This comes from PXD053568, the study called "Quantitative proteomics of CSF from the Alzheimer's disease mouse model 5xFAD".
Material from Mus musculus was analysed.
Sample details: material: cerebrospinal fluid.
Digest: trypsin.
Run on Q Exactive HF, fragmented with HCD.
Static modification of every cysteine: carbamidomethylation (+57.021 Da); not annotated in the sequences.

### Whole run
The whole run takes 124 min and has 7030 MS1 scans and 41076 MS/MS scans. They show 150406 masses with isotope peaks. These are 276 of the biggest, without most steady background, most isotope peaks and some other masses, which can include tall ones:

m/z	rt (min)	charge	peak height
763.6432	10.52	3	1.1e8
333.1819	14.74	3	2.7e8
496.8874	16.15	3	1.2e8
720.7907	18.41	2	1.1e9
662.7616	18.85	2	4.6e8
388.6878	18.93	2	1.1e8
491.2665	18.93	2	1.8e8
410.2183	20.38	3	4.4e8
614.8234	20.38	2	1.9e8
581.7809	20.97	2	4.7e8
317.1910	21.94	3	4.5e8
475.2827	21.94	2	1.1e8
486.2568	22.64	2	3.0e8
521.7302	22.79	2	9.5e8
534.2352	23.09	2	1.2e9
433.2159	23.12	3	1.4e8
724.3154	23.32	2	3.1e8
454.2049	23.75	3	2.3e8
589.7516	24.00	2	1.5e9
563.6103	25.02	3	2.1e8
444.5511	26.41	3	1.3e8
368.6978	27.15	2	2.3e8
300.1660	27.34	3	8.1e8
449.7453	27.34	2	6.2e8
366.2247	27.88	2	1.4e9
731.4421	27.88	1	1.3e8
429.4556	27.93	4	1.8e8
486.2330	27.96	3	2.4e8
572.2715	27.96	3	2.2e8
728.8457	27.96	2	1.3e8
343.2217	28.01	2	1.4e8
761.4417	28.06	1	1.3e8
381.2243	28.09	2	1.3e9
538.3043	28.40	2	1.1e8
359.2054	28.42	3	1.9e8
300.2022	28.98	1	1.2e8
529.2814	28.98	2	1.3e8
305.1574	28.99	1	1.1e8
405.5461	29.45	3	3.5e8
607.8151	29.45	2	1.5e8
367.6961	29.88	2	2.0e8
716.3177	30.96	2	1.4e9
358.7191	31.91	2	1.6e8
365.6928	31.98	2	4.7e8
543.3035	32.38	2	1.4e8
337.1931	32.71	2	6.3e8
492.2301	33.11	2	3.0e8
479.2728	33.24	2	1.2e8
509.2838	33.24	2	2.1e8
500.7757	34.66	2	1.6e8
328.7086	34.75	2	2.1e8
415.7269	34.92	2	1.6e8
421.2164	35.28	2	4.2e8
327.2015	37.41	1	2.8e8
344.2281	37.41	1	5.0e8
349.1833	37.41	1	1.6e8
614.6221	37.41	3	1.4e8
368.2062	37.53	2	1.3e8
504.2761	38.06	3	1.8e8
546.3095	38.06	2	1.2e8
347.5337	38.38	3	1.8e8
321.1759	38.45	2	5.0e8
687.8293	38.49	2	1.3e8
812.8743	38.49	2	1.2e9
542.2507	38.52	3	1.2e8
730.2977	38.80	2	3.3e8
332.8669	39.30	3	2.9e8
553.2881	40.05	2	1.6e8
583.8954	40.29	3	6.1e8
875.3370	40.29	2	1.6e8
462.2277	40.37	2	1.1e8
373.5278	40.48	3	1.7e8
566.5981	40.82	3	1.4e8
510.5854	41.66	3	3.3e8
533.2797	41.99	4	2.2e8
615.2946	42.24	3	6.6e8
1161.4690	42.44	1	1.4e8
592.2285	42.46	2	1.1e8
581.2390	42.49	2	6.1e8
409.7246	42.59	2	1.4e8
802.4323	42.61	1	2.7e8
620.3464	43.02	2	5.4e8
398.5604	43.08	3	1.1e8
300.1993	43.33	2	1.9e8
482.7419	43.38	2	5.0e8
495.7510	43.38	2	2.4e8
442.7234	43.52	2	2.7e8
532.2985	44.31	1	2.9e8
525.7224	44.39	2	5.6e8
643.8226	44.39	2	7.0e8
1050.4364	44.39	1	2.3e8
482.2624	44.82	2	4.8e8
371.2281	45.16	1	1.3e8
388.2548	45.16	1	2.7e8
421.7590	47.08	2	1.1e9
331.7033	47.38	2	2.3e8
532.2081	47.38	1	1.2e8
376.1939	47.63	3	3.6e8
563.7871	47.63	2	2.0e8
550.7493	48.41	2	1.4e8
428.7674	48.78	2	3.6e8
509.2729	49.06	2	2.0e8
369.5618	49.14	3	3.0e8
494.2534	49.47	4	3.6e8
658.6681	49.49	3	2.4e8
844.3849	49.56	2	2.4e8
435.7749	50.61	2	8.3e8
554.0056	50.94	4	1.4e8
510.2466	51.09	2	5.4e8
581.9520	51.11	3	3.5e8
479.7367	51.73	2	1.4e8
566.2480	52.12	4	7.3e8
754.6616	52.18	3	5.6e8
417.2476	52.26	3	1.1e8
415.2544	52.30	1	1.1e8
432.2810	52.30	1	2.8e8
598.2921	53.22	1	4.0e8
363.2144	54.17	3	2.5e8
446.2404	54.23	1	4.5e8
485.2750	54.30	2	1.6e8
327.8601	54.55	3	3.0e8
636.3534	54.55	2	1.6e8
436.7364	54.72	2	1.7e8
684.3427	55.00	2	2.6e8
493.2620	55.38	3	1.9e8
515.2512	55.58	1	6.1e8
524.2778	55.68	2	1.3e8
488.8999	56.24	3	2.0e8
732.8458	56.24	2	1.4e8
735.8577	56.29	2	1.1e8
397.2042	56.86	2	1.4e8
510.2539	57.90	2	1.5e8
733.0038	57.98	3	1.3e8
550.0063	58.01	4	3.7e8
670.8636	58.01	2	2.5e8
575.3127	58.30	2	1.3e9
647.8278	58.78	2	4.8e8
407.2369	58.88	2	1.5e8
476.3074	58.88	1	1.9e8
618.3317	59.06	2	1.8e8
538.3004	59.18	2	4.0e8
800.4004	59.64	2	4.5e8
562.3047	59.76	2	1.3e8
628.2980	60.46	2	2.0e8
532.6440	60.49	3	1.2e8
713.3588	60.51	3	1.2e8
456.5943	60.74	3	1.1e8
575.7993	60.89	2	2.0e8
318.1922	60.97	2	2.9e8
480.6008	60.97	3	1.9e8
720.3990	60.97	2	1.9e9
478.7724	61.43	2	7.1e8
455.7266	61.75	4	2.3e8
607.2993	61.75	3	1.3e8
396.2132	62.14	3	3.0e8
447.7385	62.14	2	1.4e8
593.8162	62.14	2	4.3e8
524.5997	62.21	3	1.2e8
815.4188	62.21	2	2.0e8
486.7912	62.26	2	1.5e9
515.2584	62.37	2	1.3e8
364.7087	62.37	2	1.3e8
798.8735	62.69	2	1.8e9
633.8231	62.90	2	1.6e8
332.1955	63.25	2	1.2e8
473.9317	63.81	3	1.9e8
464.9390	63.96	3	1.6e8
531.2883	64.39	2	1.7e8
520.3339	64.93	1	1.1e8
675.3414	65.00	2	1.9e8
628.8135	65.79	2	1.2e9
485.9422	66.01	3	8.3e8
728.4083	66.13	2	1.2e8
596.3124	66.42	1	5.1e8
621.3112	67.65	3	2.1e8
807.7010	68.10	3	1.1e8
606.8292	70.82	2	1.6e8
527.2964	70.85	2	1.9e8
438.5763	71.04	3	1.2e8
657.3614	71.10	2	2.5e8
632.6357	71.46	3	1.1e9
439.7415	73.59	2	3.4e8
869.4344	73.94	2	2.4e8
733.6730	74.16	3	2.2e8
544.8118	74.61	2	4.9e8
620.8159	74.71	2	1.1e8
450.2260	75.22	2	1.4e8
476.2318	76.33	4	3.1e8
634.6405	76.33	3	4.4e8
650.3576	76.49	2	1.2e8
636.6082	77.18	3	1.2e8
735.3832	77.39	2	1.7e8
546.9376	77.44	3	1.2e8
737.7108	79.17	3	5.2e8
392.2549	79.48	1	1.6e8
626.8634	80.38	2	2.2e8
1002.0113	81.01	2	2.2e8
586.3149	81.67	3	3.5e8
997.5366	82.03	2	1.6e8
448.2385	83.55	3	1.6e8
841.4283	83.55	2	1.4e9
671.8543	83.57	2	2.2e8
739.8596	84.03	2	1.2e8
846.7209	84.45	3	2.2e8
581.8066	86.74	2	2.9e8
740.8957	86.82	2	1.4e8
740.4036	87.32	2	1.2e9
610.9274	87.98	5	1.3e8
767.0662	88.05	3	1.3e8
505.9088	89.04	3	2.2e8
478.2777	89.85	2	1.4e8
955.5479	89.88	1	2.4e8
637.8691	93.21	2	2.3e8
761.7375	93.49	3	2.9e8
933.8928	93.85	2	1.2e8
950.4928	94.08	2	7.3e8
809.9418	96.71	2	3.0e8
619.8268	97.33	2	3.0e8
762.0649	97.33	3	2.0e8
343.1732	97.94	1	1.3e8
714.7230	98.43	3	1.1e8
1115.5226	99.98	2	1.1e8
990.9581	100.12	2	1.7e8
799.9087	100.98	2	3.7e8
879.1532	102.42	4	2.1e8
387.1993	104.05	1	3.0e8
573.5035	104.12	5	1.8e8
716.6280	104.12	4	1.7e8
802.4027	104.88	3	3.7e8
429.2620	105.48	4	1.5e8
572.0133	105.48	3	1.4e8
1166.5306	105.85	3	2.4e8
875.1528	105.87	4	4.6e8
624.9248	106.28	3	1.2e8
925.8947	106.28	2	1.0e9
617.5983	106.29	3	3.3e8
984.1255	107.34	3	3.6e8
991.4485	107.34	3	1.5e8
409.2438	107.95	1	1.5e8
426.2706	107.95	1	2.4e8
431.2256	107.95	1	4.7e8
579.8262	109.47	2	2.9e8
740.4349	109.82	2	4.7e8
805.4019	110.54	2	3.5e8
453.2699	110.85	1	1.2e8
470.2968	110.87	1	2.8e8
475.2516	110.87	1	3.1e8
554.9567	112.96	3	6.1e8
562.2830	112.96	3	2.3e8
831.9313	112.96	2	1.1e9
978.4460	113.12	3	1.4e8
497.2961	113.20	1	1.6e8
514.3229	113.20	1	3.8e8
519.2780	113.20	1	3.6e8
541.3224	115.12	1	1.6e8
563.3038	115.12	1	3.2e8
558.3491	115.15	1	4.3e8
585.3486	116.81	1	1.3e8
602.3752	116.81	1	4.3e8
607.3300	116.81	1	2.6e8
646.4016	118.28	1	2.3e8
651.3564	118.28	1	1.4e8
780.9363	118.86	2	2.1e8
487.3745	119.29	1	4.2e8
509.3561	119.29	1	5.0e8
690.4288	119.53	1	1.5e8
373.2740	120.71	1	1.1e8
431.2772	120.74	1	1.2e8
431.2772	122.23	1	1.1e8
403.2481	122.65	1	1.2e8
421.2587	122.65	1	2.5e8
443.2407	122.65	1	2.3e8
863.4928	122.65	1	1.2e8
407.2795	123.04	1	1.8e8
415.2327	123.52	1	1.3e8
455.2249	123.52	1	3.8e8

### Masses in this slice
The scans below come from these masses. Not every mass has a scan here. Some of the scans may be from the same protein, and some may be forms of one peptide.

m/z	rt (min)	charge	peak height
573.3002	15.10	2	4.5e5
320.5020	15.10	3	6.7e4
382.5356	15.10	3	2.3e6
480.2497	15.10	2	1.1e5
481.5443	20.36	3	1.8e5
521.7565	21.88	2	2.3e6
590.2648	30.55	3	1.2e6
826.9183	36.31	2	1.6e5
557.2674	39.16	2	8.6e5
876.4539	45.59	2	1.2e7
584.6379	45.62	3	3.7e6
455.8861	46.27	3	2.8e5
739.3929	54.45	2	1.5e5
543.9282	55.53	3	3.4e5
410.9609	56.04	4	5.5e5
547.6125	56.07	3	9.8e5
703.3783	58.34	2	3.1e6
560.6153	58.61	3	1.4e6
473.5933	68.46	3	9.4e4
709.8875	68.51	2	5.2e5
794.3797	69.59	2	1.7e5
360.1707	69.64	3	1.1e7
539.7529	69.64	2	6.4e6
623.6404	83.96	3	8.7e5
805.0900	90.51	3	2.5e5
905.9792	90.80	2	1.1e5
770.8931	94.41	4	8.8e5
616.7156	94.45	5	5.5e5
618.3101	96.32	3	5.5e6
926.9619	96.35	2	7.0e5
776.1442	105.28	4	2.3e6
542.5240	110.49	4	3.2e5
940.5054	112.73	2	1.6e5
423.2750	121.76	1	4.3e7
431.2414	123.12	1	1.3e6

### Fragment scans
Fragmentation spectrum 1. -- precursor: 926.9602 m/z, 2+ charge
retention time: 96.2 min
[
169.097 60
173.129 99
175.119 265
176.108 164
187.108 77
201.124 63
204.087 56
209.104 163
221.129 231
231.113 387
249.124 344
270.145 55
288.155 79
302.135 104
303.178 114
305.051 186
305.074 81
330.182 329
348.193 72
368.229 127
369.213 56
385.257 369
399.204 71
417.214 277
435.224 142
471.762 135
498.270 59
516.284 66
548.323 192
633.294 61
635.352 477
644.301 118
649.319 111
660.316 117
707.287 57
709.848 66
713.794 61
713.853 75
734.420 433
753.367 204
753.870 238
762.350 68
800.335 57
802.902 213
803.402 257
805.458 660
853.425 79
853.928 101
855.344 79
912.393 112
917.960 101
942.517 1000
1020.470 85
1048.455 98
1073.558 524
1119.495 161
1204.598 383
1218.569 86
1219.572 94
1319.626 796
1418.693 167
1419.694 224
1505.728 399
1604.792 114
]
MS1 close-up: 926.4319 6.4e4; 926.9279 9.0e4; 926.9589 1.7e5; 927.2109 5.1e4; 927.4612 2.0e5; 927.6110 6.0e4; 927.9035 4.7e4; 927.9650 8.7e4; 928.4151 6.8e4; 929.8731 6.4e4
Peptide candidates:
  FTVSVDMMHAVSYPLR, 0.99
Source protein: Alpha-2-antiplasmin (Serpinf2, Q61247)
Annotation: y1 = 175.119; y3 = 385.257; y4 = 548.323; y5 = 635.352; y6 = 734.420; y7 = 805.458; y8 = 942.517; y8++ = 471.762; y9 = 1073.558; y10 = 1204.598; y11 = 1319.626; y11++ = 660.316; y12 = 1418.693; y12++ = 709.848; y13 = 1505.728; y13++ = 753.367; y14 = 1604.792; y14++ = 802.902; y15++ = 853.425; b2 = 249.124; b3 = 348.193; b4 = 435.224; b6 = 649.319; b9 = 1048.455; b10 = 1119.495; b11 = 1218.569; y3-NH3 = 368.229; b2-H2O = 231.113; b3-H2O = 330.182; b4-H2O = 417.214; b5-H2O = 516.284; b7-H2O = 762.350; b12-H2O++ = 644.301; a2 = 221.129; a9 = 1020.470; prec-H2O++ = 917.960; int(VS-H2O) = 169.097; int(TV-CO) = 173.129; int(VS) = 187.108; int(TV) = 201.124; int(HA) = 209.104; int(TVS-H2O) = 270.145; int(TVS) = 288.155; int(SVD) = 302.135; y13++ iso1 = 753.870; y14++ iso1 = 803.402; y15++ iso1 = 853.928; b11 iso1 = 1219.572; y12 iso1 = 1419.694

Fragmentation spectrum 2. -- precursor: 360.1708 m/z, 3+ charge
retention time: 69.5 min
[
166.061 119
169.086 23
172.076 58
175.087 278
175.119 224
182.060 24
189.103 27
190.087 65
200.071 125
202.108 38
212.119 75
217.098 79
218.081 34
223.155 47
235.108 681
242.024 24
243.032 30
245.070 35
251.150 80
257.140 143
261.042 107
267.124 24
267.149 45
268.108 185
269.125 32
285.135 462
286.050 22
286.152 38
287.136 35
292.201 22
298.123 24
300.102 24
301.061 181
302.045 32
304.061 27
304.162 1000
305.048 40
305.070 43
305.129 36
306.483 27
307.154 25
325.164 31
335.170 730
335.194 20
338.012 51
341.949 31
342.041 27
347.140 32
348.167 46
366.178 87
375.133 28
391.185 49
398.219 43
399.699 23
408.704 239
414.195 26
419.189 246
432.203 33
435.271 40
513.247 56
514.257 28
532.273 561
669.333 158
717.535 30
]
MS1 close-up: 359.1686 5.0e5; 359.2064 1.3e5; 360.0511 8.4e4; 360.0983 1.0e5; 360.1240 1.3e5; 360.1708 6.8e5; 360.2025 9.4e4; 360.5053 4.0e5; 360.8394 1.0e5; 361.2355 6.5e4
Peptide candidates:
  DFFHLDER, 0.99
Source protein: Alpha-2-antiplasmin (Serpinf2, Q61247)
Annotation: y1 = 175.119; y2 = 304.162; y3 = 419.189; y4 = 532.273; y5 = 669.333; y5++ = 335.170; y6++ = 408.704; y2-H2O = 286.152; y2-NH3 = 287.136; y4-H2O = 514.257; y6-H2O++ = 399.699; a2 = 235.108; int(HL-CO) = 223.155; int(HL) = 251.150; int(FH-CO) = 257.140; int(FH) = 285.135; int(HLD) = 366.178; int(FHL) = 398.219; int(FFH) = 432.203; int(FHLD) = 513.247

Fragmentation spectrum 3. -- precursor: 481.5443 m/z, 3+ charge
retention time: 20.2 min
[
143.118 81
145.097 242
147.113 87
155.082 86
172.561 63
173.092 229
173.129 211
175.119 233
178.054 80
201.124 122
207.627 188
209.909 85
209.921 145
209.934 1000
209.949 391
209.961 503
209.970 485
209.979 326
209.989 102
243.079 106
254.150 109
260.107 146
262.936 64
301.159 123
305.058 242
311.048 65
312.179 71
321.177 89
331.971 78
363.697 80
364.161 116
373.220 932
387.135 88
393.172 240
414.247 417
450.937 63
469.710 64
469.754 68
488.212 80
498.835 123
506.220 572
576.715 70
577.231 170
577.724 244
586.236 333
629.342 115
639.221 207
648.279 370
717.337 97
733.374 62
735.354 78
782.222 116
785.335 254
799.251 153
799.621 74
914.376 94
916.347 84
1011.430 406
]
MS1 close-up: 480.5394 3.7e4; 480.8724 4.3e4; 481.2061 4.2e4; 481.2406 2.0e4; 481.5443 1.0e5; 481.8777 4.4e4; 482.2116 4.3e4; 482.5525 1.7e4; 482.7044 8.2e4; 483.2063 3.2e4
Peptide candidates:
  ATVCPEHCDPTR, 0.99
Source protein: Serine protease HTRA1 (Htra1, Q9R118)
Annotation: y1 = 175.119; y3 = 373.220; y5 = 648.279; y6 = 785.335; y6++ = 393.172; y7 = 914.376; y8 = 1011.430; y8++ = 506.220; y9++ = 586.236; b2 = 173.092; y9-H2O++ = 577.231; y9-NH3++ = 577.724; b2-H2O = 155.082; b3-H2O = 254.150; a2 = 145.097; int(PEH) = 364.161; int(CPE) = 387.135; int(PEHCD) = 639.221

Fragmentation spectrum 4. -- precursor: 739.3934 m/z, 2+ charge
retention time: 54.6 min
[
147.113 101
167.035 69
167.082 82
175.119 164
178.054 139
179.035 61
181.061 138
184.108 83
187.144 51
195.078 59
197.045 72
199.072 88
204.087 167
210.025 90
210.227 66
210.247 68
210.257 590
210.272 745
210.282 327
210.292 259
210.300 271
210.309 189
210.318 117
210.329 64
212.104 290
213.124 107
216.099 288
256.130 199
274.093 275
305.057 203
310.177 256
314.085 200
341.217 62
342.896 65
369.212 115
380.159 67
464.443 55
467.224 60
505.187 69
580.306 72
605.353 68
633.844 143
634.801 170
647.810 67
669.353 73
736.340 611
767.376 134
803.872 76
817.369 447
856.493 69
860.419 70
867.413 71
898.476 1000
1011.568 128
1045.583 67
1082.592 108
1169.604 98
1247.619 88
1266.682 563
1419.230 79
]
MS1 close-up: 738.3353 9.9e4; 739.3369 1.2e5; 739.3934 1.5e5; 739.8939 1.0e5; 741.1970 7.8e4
Peptide candidates:
  PNPSALPQLQEQR, 0.99
Source protein: Alpha-2-antiplasmin (Serpinf2, Q61247)
Annotation: y1 = 175.119; y7 = 898.476; y8 = 1011.568; y9 = 1082.592; y11 = 1266.682; y11++ = 633.844; b2 = 212.104; b5 = 467.224; b6 = 580.306; b2-NH3 = 195.078; a2 = 184.108; int(PSA) = 256.130; int(PSAL) = 369.212

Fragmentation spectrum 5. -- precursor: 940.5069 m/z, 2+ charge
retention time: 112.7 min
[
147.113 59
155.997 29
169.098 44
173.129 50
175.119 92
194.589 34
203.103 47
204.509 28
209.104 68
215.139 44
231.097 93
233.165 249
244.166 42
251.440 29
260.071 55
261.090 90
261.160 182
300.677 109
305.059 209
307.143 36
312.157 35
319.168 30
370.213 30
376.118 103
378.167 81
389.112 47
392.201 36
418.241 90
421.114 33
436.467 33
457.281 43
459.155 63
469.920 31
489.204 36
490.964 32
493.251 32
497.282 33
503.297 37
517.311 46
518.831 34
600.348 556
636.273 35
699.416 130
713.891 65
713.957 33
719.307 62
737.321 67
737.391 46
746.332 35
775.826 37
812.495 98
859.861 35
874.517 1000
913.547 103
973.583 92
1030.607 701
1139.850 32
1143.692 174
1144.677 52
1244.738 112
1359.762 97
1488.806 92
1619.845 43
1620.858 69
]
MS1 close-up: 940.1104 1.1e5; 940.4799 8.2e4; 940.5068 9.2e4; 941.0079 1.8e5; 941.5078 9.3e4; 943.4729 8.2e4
Peptide candidates:
  FIMEDTIGVPLFVGSVR, 0.99
Source protein: Alpha-2-antiplasmin (Serpinf2, Q61247)
Annotation: y1 = 175.119; y4 = 418.241; y5 = 517.311; y8 = 874.517; y9 = 973.583; y10 = 1030.607; y11 = 1143.692; y12 = 1244.738; y13 = 1359.762; y14 = 1488.806; y15 = 1619.845; b2 = 261.160; b3 = 392.201; b5 = 636.273; b6 = 737.321; b6-H2O = 719.307; a2 = 233.165; int(TI) = 215.139; int(ME) = 261.090; int(MED) = 376.118; int(VPLF) = 457.281; int(IMED) = 489.204; y15 iso1 = 1620.858

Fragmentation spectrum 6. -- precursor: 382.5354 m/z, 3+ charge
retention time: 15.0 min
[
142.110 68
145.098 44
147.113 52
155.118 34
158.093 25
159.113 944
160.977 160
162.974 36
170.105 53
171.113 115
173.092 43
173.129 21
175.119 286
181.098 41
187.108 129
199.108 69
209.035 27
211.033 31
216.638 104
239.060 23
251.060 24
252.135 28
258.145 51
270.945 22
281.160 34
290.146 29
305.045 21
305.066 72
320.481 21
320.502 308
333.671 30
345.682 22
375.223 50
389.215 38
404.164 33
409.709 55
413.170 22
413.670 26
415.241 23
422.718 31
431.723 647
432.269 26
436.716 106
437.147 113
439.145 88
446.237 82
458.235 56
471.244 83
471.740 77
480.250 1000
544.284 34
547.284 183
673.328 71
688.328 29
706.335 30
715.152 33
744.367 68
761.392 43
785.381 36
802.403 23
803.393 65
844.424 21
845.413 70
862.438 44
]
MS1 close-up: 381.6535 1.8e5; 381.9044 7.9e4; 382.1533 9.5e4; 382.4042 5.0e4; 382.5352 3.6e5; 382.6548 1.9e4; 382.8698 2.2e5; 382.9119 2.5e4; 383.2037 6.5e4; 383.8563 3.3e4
Peptide candidates:
  SVPTAEETRR, 0.99
Source protein: Alpha-2-antiplasmin (Serpinf2, Q61247)
Annotation: y1 = 175.119; y3 = 432.269; y3++ = 216.638; y4++ = 281.160; y5++ = 345.682; y6 = 761.392; y7 = 862.438; y7++ = 431.723; y8++ = 480.250; y8+++ = 320.502; b2 = 187.108; y1-NH3 = 158.093; y3-NH3 = 415.241; y4-NH3 = 544.284; y5-NH3 = 673.328; y6-NH3 = 744.367; y7-H2O = 844.424; y7-NH3 = 845.413; y7-H2O++ = 422.718; y8-H2O++ = 471.244; y8-NH3++ = 471.740; a2 = 159.113; int(TA-CO) = 145.098; int(PT-CO) = 171.113; int(TA) = 173.092; int(PT-H2O) = 181.098; int(PT) = 199.108

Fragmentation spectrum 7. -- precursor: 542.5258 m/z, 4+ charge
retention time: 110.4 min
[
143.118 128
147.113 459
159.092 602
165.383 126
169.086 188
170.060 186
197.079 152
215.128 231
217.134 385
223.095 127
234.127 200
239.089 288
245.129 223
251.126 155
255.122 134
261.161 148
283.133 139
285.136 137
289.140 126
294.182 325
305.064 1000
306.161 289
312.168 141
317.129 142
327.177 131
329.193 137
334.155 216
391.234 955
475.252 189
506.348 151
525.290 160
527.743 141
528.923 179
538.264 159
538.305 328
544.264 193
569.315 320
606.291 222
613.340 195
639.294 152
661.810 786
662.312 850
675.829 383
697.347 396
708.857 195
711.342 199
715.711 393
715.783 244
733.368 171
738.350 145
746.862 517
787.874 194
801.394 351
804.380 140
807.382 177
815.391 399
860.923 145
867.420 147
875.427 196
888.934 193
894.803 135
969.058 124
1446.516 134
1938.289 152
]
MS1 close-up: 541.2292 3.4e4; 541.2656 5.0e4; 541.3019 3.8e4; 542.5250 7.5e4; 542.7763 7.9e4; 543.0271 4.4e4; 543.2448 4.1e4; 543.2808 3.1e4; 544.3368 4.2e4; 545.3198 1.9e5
Peptide candidates:
  WFLLEQPEIQVAHFPFK + a potassium ion in place of a proton (+37.956 Da) (site open), 0.90
Source protein: Alpha-2-antiplasmin (Serpinf2, Q61247)
Annotation: y1 = 147.113; y2 = 294.182; y3 = 391.234; y4 = 538.305; y11++ = 675.829; y13++ = 804.380; y14++ = 860.923; b2 = 334.155; b13++ = 815.391; b14++ = 888.934; a2 = 306.161; prec-NH3++++ = 538.264; Imm-W = 159.092

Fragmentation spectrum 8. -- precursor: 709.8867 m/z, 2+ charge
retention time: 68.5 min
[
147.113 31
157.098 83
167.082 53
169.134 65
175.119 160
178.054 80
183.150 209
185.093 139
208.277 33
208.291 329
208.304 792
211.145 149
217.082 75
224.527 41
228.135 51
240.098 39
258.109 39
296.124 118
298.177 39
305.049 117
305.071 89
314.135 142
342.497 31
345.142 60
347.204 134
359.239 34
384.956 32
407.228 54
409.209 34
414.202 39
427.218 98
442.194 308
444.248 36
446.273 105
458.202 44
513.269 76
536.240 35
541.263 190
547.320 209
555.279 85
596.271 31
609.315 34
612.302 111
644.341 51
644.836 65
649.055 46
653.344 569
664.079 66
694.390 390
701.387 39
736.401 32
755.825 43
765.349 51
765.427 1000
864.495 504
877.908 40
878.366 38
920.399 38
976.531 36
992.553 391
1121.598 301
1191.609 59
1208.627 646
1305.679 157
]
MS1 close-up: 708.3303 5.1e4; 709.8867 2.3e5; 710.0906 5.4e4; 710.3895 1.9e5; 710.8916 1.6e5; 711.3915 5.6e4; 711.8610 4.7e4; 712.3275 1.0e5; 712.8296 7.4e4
Peptide candidates:
  IPSEQVAFTVTAR, 0.99
Source protein: Cadherin-4 (Cdh4, P39038)
Annotation: y1 = 175.119; y3 = 347.204; y4 = 446.273; y5 = 547.320; y6 = 694.390; y7 = 765.427; y8 = 864.495; y9 = 992.553; y10 = 1121.598; y11 = 1208.627; y12 = 1305.679; y12++ = 653.344; b2 = 211.145; b3 = 298.177; b4 = 427.218; b5 = 555.279; y11-NH3 = 1191.609; y12-H2O++ = 644.341; y12-NH3++ = 644.836; b4-H2O = 409.209; a2 = 183.150; int(PS-CO) = 157.098; int(PS-H2O) = 167.082; int(PS) = 185.093; int(SE) = 217.082; int(QV) = 228.135; int(EQ-H2O) = 240.098; int(EQ) = 258.109; int(PSE-H2O) = 296.124; int(PSE) = 314.135; int(SEQ) = 345.142; int(PSEQ) = 442.194; int(PSEQV) = 541.263; int(PSEQVA) = 612.302

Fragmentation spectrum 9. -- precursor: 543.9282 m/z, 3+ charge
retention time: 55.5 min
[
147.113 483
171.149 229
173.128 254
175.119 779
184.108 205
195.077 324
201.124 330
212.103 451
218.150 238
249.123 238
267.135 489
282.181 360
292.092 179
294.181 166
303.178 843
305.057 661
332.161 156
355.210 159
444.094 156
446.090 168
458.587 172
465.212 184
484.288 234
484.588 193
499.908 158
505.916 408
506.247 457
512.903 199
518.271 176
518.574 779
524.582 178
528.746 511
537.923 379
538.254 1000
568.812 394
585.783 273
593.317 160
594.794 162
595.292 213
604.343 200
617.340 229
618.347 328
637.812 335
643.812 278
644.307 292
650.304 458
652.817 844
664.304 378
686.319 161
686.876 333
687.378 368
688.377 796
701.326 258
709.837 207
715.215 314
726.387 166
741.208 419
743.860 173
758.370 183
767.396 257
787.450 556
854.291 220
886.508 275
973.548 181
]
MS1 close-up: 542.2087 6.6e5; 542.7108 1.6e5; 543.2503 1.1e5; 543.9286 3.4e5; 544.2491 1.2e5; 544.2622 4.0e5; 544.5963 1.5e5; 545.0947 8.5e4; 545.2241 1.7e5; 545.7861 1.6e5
Peptide candidates:
  NPNPSALPQLQEQR, carrying a calcium ion in place of two protons (+37.947 Da) at an undetermined site, 0.30
Source protein: Alpha-2-antiplasmin (Serpinf2, Q61247), if the peptide is right
Annotation: y1 = 175.119; y2 = 303.178; y11++ = 652.817; y12++ = 709.837; y13++ = 758.370; y13+++ = 505.916; b2 = 212.103; y10-H2O++ = 595.292; y11-H2O++ = 643.812; y11-NH3++ = 644.307; y12-NH3++ = 701.326; b2-NH3 = 195.077; a2 = 184.108; prec-H2O+++ = 537.923; prec-NH3+++ = 538.254; int(ALP) = 282.181; y13+++ iso1 = 506.247

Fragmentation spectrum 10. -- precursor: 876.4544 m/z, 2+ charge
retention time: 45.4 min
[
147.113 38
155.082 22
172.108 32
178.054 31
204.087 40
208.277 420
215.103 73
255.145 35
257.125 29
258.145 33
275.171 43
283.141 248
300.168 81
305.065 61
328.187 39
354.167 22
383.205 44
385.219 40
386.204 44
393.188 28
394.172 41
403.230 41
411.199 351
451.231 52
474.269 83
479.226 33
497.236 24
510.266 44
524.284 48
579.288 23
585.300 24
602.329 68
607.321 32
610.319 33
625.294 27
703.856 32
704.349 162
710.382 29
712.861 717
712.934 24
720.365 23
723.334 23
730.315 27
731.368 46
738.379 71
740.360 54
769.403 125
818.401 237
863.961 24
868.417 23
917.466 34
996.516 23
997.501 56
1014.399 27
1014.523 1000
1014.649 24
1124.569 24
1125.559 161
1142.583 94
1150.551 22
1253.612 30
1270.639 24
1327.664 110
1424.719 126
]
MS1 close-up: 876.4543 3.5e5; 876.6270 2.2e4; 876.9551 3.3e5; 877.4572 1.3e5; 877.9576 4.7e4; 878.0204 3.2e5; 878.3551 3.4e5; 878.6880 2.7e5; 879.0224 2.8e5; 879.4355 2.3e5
Peptide candidates:
  VDLPGQQPVSEQAQQK, 0.99
Source protein: Alpha-2-antiplasmin (Serpinf2, Q61247)
Annotation: y1 = 147.113; y2 = 275.171; y3 = 403.230; y4 = 474.269; y5 = 602.329; y6 = 731.368; y7 = 818.401; y8 = 917.466; y9 = 1014.523; y10 = 1142.583; y11 = 1270.639; y12 = 1327.664; y13 = 1424.719; y13++ = 712.861; y14++ = 769.403; b2 = 215.103; b3 = 328.187; b6 = 610.319; b7 = 738.379; y2-NH3 = 258.145; y3-H2O = 385.219; y3-NH3 = 386.204; y5-NH3 = 585.300; y9-H2O = 996.516; y9-NH3 = 997.501; y10-H2O = 1124.569; y10-NH3 = 1125.559; y11-NH3 = 1253.612; y13-H2O++ = 703.856; y13-NH3++ = 704.349; b7-H2O = 720.365; a7 = 710.382; int(PG) = 155.082; int(QQ) = 257.125; int(PGQ) = 283.141; int(PGQQ) = 411.199; int(PGQQPV) = 607.321

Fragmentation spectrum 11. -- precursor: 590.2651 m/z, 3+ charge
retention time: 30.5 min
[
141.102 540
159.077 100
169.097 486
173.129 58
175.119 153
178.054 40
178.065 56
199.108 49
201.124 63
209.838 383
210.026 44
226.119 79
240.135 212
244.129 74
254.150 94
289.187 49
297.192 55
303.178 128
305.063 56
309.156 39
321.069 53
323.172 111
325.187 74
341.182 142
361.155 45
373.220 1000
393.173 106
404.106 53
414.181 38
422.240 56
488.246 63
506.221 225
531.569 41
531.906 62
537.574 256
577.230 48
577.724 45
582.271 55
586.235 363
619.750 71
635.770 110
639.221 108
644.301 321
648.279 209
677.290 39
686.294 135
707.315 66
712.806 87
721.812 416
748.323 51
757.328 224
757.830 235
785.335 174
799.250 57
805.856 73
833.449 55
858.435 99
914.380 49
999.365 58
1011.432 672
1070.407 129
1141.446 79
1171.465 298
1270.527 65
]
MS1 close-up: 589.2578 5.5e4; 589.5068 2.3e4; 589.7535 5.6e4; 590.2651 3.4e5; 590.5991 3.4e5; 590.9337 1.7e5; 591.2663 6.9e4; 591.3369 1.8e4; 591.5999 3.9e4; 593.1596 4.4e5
Compared with scan 3, this peptide measures about 326.16 Da heavier. The peaks in common include that scan's y3, y5, y6, y6++, y7, y8, y8++ and y9++.
Peptide candidates:
  SAPAATVCPEHCDPTR, 0.99
Source protein: Serine protease HTRA1 (Htra1, Q9R118)
Annotation: y1 = 175.119; y3 = 373.220; y4 = 488.246; y5 = 648.279; y6 = 785.335; y6++ = 393.173; y7 = 914.380; y8 = 1011.432; y8++ = 506.221; y9 = 1171.465; y9++ = 586.235; y10 = 1270.527; y10++ = 635.770; y11++ = 686.294; y12++ = 721.812; y13++ = 757.328; y14++ = 805.856; y14+++ = 537.574; b2 = 159.077; y9-H2O++ = 577.230; y9-NH3++ = 577.724; y11-H2O++ = 677.290; y12-H2O++ = 712.806; y13-H2O++ = 748.323; b4-H2O = 309.156; int(AP-CO) = 141.102; int(AP) = 169.097; int(TV-CO) = 173.129; int(PT) = 199.108; int(TV) = 201.124; int(AAT-H2O) = 226.119; int(APA) = 240.135; int(AAT) = 244.129; int(PAAT) = 341.182; int(TVC) = 361.155; int(PEHCD) = 639.221; y13++ iso1 = 757.830

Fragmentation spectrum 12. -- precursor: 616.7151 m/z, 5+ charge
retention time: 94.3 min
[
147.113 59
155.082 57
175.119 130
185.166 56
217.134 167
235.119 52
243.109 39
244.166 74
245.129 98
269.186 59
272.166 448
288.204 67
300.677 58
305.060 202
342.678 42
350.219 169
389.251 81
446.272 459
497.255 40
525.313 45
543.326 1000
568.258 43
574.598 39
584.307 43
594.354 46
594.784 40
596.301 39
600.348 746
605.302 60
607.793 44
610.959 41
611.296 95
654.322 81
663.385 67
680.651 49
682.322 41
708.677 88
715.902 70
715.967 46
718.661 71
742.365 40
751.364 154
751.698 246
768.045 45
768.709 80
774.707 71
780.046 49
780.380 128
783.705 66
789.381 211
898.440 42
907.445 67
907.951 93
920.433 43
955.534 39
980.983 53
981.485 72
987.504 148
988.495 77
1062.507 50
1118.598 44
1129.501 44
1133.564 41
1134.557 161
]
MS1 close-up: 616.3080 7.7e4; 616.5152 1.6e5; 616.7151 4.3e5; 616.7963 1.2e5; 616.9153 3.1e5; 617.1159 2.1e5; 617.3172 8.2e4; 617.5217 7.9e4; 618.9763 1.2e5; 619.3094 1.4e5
Peptide candidates:
  VLHM[Oxidation]NTGSCLPHLLSHFYQNLGPGTIR picked at isotope +1, 0.99
Source protein: Alpha-2-antiplasmin (Serpinf2, Q61247)
Annotation: y1 = 175.119; y2 = 288.204; y3 = 389.251; y4 = 446.272; y5 = 543.326; y5++ = 272.166; y6 = 600.348; y6++ = 300.677; y9 = 955.534; y10 = 1118.598; b3 = 350.219; b4 = 497.255; b5 = 611.296; b12++ = 682.322; b16++ = 907.445; b16+++ = 605.302; b17++ = 980.983; b17+++ = 654.322; b18++ = 1062.507; b18+++ = 708.677; b19+++ = 751.364; b20+++ = 789.381; y5-H2O = 525.313; b16-H2O++ = 898.440; a2 = 185.166; int(GP) = 155.082; int(PH) = 235.119; int(QN) = 243.109; b19+++ iso1 = 751.698; b16++ iso1 = 907.951; b17++ iso1 = 981.485

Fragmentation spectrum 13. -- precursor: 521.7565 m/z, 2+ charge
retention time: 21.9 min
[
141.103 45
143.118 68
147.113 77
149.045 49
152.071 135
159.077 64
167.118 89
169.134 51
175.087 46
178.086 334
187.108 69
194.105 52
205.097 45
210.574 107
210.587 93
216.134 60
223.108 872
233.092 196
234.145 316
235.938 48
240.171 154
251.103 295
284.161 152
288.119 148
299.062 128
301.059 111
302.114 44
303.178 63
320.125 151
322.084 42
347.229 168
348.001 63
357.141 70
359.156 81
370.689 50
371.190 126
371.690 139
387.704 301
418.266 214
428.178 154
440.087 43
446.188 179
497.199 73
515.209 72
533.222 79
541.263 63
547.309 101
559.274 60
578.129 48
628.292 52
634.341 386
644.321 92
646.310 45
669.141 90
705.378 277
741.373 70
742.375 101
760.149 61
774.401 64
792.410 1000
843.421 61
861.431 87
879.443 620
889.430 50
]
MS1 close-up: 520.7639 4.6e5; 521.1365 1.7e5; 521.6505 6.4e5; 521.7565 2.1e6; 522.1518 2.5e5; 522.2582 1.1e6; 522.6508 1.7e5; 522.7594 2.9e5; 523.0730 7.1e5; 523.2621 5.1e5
Peptide candidates:
  YSSASEAISK, 0.99
Source protein: Carbonic anhydrase 1 (Ca1, P13634)
Annotation: y1 = 147.113; y2 = 234.145; y3 = 347.229; y4 = 418.266; y5 = 547.309; y6 = 634.341; y7 = 705.378; y8 = 792.410; y9 = 879.443; b2 = 251.103; y2-H2O = 216.134; y8-H2O = 774.401; y8-H2O++ = 387.704; y9-H2O = 861.431; b2-H2O = 233.092; b3-H2O = 320.125; a2 = 223.108; int(SA) = 159.077; int(ASE) = 288.119; int(ASEA) = 359.156

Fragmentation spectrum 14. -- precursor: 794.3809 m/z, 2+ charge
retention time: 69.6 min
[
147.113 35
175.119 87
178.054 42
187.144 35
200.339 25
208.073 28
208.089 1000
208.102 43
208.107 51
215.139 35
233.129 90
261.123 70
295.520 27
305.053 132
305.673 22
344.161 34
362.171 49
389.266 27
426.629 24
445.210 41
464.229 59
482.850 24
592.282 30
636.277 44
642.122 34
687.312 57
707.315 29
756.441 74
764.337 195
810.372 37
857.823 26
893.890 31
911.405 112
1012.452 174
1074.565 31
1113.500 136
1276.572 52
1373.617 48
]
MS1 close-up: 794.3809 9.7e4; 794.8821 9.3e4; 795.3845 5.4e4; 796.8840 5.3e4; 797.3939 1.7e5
Peptide candidates:
  LTPYTTFGAGDMASR, 0.99
Source protein: MAM domain-containing glycosylphosphatidylinositol anchor protein 1 (Mdga1, Q0PMG2)
Annotation: y1 = 175.119; y4 = 464.229; y6 = 636.277; y7 = 707.315; y8 = 764.337; y9 = 911.405; y10 = 1012.452; y11 = 1113.500; y12 = 1276.572; y13 = 1373.617; y13++ = 687.312; b2 = 215.139; a2 = 187.144; int(TPY-H2O) = 344.161; int(TPY) = 362.171

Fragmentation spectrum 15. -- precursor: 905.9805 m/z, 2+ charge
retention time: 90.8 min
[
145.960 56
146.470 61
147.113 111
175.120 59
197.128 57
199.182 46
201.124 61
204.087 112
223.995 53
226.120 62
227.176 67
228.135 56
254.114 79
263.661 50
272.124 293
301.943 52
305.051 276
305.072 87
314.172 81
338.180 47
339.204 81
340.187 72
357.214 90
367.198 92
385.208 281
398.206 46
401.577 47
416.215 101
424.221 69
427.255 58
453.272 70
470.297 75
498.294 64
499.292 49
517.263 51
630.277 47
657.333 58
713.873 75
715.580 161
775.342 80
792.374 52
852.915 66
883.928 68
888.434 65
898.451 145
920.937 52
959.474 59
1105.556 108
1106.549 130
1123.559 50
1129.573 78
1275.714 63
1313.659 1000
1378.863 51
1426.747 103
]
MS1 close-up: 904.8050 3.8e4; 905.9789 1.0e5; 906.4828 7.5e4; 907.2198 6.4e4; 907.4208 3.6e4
Peptide candidates:
  EAALLPSGLALEETPDGK, 0.99
Source protein: MAM domain-containing glycosylphosphatidylinositol anchor protein 1 (Mdga1, Q0PMG2)
Annotation: y1 = 147.113; y4 = 416.215; y5 = 517.263; y7 = 775.342; y8 = 888.434; y9 = 959.474; y11 = 1129.573; y13 = 1313.659; y13++ = 657.333; y14 = 1426.747; y14++ = 713.873; b3 = 272.124; b4 = 385.208; b5 = 498.294; y4-H2O = 398.206; b3-H2O = 254.114; b4-H2O = 367.198; a4 = 357.214; a5 = 470.297; int(LL-CO) = 199.182; int(LL) = 227.176; int(ALE) = 314.172; int(LALE) = 427.255

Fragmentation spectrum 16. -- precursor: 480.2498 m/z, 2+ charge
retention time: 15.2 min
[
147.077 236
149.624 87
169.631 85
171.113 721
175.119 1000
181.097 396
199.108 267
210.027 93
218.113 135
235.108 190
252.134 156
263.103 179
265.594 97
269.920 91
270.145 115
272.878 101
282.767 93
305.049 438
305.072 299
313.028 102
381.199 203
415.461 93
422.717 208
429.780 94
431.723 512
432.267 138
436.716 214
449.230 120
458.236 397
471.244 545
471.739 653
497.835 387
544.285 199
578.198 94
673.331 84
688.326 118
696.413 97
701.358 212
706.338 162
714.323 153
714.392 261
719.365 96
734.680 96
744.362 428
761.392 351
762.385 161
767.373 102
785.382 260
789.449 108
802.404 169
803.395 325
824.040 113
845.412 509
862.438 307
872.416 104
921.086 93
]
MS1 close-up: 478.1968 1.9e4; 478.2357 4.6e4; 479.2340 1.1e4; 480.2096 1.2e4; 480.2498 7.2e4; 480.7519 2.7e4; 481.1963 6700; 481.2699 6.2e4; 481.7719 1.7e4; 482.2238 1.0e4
Relative to scan 6, this peptide measures about 186.10 Da lighter. The two peak together, so the shorter may have broken off the longer in the ion source. Shared peaks include scan 6's y1, y3, y6, y7 and y7++.
Peptide candidates:
  PTAEETRR, 0.95
Source protein: Alpha-2-antiplasmin (Serpinf2, Q61247)
Annotation: y1 = 175.119; y3 = 432.267; y6 = 761.392; y6++ = 381.199; y7 = 862.438; y7++ = 431.723; b2 = 199.108; b3 = 270.145; b7 = 785.382; y4-NH3 = 544.285; y5-NH3 = 673.331; y6-NH3 = 744.362; y7-NH3 = 845.412; y7-H2O++ = 422.717; b2-H2O = 181.097; b3-H2O = 252.134; b7-H2O = 767.373; a2 = 171.113; prec-H2O++ = 471.244; prec-NH3++ = 471.739

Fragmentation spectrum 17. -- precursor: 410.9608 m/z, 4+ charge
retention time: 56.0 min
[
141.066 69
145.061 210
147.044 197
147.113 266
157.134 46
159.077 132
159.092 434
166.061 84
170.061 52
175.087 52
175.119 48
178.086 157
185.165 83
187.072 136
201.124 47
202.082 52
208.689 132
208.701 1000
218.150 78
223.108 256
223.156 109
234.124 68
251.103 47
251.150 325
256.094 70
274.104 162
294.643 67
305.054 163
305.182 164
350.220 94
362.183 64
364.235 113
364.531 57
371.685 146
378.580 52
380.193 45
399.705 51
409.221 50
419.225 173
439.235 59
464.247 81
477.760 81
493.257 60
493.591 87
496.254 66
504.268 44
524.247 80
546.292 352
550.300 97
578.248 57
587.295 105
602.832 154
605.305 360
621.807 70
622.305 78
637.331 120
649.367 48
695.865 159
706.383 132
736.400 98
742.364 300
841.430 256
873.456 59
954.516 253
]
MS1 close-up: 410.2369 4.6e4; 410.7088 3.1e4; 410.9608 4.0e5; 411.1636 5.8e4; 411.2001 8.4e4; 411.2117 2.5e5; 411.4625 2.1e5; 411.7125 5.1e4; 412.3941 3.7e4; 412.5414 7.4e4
Peptide candidates:
  YSGELHLVHWNSAK, 0.99
Source protein: Carbonic anhydrase 1 (Ca1, P13634)
Annotation: y1 = 147.113; y2 = 218.150; y3 = 305.182; y4 = 419.225; y5 = 605.305; y6 = 742.364; y6++ = 371.685; y7 = 841.430; y8 = 954.516; y8++ = 477.760; y9++ = 546.292; y9+++ = 364.531; y10++ = 602.832; y12++ = 695.865; y12+++ = 464.247; y13+++ = 493.257; b2 = 251.103; y2-NH3 = 201.124; y5-H2O = 587.295; y5-NH3++ = 294.643; a2 = 223.108; int(SA-H2O) = 141.066; int(SG) = 145.061; int(SA) = 159.077; int(GE) = 187.072; int(NS) = 202.082; int(LH-CO) = 223.156; int(LH) = 251.150; int(SGE-H2O) = 256.094; int(SGE) = 274.104; int(HLV) = 350.220; int(ELH-H2O) = 362.183; int(LHL) = 364.235; int(ELH) = 380.193; Imm-W = 159.092; y13+++ iso1 = 493.591

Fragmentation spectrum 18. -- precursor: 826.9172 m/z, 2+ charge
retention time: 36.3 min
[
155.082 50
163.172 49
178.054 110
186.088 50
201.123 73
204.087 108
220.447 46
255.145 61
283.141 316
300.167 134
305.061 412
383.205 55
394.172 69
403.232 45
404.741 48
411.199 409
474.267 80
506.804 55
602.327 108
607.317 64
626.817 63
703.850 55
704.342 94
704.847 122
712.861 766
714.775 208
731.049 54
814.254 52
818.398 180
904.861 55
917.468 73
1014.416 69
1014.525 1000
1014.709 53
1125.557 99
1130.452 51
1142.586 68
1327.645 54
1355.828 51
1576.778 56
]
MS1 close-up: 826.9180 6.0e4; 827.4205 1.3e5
Relative to scan 10, the neutral mass is about 99.07 Da lighter. Recurring here: that scan's y4, y5, y7, y8, y9, y10, y12 and y13++.
Peptide candidates:
  DLPGQQPVSEQAQQK, 0.99
Source protein: Alpha-2-antiplasmin (Serpinf2, Q61247)
Annotation: y3 = 403.232; y4 = 474.267; y5 = 602.327; y7 = 818.398; y8 = 917.468; y9 = 1014.525; y10 = 1142.586; y12 = 1327.645; y13++ = 712.861; y10-NH3 = 1125.557; y11-H2O++ = 626.817; y13-H2O++ = 703.850; y13-NH3++ = 704.342; a2 = 201.123; int(PG) = 155.082; int(GQ) = 186.088; int(PGQ) = 283.141; int(PGQQ) = 411.199; int(PGQQPV) = 607.317; y13-NH3++ iso1 = 704.847

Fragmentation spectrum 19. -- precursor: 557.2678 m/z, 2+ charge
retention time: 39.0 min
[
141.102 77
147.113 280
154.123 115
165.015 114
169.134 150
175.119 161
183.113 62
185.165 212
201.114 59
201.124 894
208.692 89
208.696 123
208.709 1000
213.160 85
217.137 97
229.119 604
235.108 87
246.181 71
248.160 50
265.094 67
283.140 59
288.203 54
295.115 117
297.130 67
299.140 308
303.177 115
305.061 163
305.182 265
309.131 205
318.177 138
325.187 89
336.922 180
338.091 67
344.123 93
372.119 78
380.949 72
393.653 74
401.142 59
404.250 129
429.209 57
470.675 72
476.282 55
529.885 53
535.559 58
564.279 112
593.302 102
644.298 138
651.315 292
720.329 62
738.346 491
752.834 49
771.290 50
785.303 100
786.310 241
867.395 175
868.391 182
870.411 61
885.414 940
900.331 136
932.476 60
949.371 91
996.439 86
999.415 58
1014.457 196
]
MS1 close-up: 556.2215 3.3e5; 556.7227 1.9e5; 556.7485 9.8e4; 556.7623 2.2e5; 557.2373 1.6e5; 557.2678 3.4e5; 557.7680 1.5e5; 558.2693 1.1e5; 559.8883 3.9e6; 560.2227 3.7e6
Peptide candidates:
  VEFSSCVGTK, 0.99
Source protein: Cadherin-4 (Cdh4, P39038)
Annotation: y1 = 147.113; y2 = 248.160; y3 = 305.182; y4 = 404.250; y5 = 564.279; y6 = 651.315; y7 = 738.346; y8 = 885.414; y9 = 1014.457; b2 = 229.119; y7-H2O = 720.329; y8-NH3 = 868.391; y9-H2O = 996.439; a2 = 201.124; int(FS) = 235.108

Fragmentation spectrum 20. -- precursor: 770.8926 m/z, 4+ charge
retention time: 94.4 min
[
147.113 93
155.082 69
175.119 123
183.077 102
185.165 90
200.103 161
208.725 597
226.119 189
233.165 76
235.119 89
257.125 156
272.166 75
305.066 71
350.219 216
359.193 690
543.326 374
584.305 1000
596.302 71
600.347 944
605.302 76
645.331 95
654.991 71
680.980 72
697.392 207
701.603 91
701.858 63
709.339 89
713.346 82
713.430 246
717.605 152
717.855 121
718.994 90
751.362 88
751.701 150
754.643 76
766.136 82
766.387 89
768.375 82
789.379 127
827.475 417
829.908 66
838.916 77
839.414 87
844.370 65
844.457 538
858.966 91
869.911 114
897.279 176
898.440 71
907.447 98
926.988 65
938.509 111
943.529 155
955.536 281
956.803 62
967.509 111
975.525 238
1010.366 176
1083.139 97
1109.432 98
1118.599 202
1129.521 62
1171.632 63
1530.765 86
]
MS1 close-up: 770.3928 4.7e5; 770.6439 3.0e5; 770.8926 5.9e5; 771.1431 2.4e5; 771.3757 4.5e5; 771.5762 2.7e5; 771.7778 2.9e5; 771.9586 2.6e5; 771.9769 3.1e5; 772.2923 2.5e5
Peptide candidates:
  VLHM[Oxidation]NTGSCLPHLLSHFYQNLGPGTIR picked at isotope +2, 0.90
Source protein: Alpha-2-antiplasmin (Serpinf2, Q61247)
Annotation: y1 = 175.119; y5 = 543.326; y5++ = 272.166; y6 = 600.347; y7 = 713.430; y8 = 827.475; y9 = 955.536; y10 = 1118.599; y12++ = 701.858; y16++ = 926.988; y17++ = 975.525; b3 = 350.219; b10 = 1129.521; b15++ = 838.916; b16++ = 907.447; b16+++ = 605.302; b19+++ = 751.362; b20+++ = 789.379; y9-NH3 = 938.509; b15-H2O++ = 829.908; b16-H2O++ = 898.440; a2 = 185.165; prec-NH3++++ = 766.136; b19+++ iso1 = 751.701; prec-NH3++++ iso1 = 766.387; b15++ iso1 = 839.414

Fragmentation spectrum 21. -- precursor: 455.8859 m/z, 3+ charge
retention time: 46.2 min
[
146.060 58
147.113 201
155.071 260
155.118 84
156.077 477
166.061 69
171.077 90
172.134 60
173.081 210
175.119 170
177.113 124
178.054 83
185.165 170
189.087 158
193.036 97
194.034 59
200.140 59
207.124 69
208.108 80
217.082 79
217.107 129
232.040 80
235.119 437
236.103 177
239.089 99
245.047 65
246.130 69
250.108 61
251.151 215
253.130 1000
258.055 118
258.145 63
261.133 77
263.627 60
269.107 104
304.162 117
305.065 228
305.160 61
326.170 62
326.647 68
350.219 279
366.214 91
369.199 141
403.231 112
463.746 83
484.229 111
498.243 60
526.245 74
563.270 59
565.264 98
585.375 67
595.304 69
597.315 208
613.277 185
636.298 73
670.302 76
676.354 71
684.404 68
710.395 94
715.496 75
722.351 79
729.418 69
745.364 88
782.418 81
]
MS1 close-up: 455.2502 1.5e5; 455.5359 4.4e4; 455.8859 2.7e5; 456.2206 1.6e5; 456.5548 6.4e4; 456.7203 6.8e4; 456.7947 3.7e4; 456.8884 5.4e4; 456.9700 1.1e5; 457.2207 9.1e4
Peptide candidates:
  VLHMNTGSCLPH, 0.99
Source protein: Alpha-2-antiplasmin (Serpinf2, Q61247)
Annotation: y1 = 156.077; y2 = 253.130; y3 = 366.214; y4 = 526.245; y4++ = 263.627; y5 = 613.277; y6 = 670.302; b3 = 350.219; b5 = 595.304; y2-H2O = 235.119; y6-H2O++ = 326.647; a2 = 185.165

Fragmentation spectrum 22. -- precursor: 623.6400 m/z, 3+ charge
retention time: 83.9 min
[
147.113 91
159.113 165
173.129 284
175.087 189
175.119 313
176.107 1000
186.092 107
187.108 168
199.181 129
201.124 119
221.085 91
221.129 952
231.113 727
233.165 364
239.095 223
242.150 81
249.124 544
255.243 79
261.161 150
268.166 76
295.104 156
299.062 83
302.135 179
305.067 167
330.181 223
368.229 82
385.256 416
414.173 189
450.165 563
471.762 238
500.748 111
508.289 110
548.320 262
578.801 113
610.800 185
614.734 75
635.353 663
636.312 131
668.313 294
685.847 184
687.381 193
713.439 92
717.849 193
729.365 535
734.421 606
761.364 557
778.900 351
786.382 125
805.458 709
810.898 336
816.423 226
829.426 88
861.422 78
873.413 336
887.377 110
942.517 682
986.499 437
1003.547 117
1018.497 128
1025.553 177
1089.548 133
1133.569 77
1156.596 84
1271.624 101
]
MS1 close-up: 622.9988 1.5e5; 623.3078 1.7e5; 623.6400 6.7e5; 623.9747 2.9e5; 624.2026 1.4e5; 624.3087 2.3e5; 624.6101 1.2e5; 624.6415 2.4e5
Against scan 1, this peptide measures about 15.99 Da heavier. Shared peaks include scan 1's y1, y3, y4, y5, y6, y7, y8 and y8++. Moved by the same mass, divided by the ion's charge: that scan's y9 to 1089.548, y11++ to 668.313, y12++ to 717.849, y13++ to 761.364, y14++ to 810.898.
Peptide candidates:
  FTVSVDMM[Oxidation]HAVSYPLR, 0.80
  FTVSVDM[Oxidation]MHAVSYPLR, 0.15
Positional isomers that this scan does not fully resolve.
Source protein: Alpha-2-antiplasmin (Serpinf2, Q61247)
Annotation, taking the likeliest candidate: y1 = 175.119; y3 = 385.256; y4 = 548.320; y5 = 635.353; y6 = 734.421; y7 = 805.458; y8 = 942.517; y8++ = 471.762; y9 = 1089.548; y10++ = 610.800; y11++ = 668.313; y12++ = 717.849; y13++ = 761.364; y14++ = 810.898; y15++ = 861.422; b2 = 249.124; y3-NH3 = 368.229; y9-CH4SO = 1025.553; y10-CH4SO = 1156.596; y10-CH4SO++ = 578.801; y11-CH4SO = 1271.624; y11-CH4SO++ = 636.312; y12-CH4SO++ = 685.847; y13-CH4SO++ = 729.365; y14-CH4SO++ = 778.900; y15-CH4SO++ = 829.426; b2-H2O = 231.113; b3-H2O = 330.181; a2 = 221.129; int(VS-CO) = 159.113; int(TV-CO) = 173.129; int(VS) = 187.108; int(TV) = 201.124; int(SVD) = 302.135

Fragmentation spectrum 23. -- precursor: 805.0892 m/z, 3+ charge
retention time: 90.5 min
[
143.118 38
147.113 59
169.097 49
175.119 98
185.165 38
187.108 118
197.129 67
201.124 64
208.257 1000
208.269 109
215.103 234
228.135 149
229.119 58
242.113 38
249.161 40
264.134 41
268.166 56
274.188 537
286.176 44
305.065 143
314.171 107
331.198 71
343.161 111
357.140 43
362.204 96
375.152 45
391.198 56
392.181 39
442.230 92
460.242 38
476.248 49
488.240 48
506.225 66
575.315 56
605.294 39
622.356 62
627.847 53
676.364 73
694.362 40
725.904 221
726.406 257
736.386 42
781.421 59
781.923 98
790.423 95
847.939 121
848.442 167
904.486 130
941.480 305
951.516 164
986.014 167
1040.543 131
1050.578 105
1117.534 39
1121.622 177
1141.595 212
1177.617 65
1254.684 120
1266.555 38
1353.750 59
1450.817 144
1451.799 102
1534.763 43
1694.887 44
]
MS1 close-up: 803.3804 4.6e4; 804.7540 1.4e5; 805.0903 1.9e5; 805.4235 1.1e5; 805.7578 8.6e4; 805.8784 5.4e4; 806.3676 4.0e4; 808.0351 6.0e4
Peptide candidates:
  VDVQYLDEPVLTVHQTVSDVR picked at isotope +1, 0.99
Source protein: MAM domain-containing glycosylphosphatidylinositol anchor protein 1 (Mdga1, Q0PMG2)
Annotation: y1 = 175.119; y2 = 274.188; y4 = 476.248; y5 = 575.315; y6 = 676.364; y8 = 941.480; y9 = 1040.543; y10 = 1141.595; y11 = 1254.684; y11++ = 627.847; y12 = 1353.750; y13 = 1450.817; y13++ = 725.904; y14++ = 790.423; y15 = 1694.887; y15++ = 847.939; y16++ = 904.486; y17++ = 986.014; b2 = 215.103; b3 = 314.171; b4 = 442.230; b5 = 605.294; y14-H2O++ = 781.421; a2 = 187.108; a3 = 286.176; int(PV) = 197.129; int(TV) = 201.124; int(VQ) = 228.135; int(LD) = 229.119; int(DVQ) = 343.161; int(VQY) = 391.198; int(YLD) = 392.181; int(DVQY) = 506.225; y13++ iso1 = 726.406; y14-H2O++ iso1 = 781.923; y15++ iso1 = 848.442

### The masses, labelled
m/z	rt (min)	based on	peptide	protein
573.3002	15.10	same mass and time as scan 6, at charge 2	SVPTAEETRR	Serpinf2
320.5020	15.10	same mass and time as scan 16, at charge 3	PTAEETRR	Serpinf2
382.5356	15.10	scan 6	SVPTAEETRR	Serpinf2
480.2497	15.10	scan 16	PTAEETRR	Serpinf2
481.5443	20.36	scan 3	ATVCPEHCDPTR	Htra1
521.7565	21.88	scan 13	YSSASEAISK	Ca1
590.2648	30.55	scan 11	SAPAATVCPEHCDPTR	Htra1
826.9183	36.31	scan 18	DLPGQQPVSEQAQQK	Serpinf2
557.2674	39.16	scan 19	VEFSSCVGTK	Cdh4
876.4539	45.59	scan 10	VDLPGQQPVSEQAQQK	Serpinf2
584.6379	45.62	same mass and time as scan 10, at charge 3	VDLPGQQPVSEQAQQK	Serpinf2
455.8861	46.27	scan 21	VLHMNTGSCLPH	Serpinf2
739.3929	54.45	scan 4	PNPSALPQLQEQR	Serpinf2
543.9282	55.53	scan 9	NPNPSALPQLQEQR with a calcium ion in place of two protons (+37.947 Da); the site is not settled (only a guess)	Serpinf2, if the peptide is right
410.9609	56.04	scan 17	YSGELHLVHWNSAK	Ca1
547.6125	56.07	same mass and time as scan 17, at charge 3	YSGELHLVHWNSAK	Ca1
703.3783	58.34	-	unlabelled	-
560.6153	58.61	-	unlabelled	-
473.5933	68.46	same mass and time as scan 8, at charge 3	IPSEQVAFTVTAR	Cdh4
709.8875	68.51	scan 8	IPSEQVAFTVTAR	Cdh4
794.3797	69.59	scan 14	LTPYTTFGAGDMASR	Mdga1
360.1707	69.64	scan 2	DFFHLDER	Serpinf2
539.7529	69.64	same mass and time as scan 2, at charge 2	DFFHLDER	Serpinf2
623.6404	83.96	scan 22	FTVSVDMM[Oxidation]HAVSYPLR (site uncertain)	Serpinf2
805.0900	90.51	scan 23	VDVQYLDEPVLTVHQTVSDVR picked at isotope +1	Mdga1
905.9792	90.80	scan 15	EAALLPSGLALEETPDGK	Mdga1
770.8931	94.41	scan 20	VLHM[Oxidation]NTGSCLPHLLSHFYQNLGPGTIR picked at isotope +2	Serpinf2
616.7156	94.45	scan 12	VLHM[Oxidation]NTGSCLPHLLSHFYQNLGPGTIR picked at isotope +1	Serpinf2
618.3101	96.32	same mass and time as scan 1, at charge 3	FTVSVDMMHAVSYPLR	Serpinf2
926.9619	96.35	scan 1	FTVSVDMMHAVSYPLR	Serpinf2
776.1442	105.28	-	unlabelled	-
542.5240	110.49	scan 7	WFLLEQPEIQVAHFPFK with a potassium ion in place of a proton (+37.956 Da); the site is not settled	Serpinf2
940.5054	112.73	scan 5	FIMEDTIGVPLFVGSVR	Serpinf2
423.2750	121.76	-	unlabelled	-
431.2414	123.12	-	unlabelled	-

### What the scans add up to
- Scans 1, 2, 4, 5, 6, 7, 10, 12, 16, 18, 20, 21 and 22: 11 peptides of Alpha-2-antiplasmin (Serpinf2, Q61247). These scans cover residues 28-43, 72-81, 135-161, 253-293, 418-434 and 436-448 of its 491 residues. Scan 9 may belong here too.
- Scans 3 and 11: 2 peptides of Serine protease HTRA1 (Htra1, Q9R118). These scans cover residues 30-45 of its 480 residues.
- Scans 8 and 19: 2 peptides of Cadherin-4 (Cdh4, P39038). These scans cover residues 57-66 and 93-105 of its 913 residues.
- Scans 13 and 17: 2 peptides of Carbonic anhydrase 1 (Ca1, P13634). These scans cover residues 115-138 of its 261 residues.
- Scans 14, 15 and 23: 3 peptides of MAM domain-containing glycosylphosphatidylinositol anchor protein 1 (Mdga1, Q0PMG2). These scans cover residues 124-144, 481-498 and 722-736 of its 956 residues.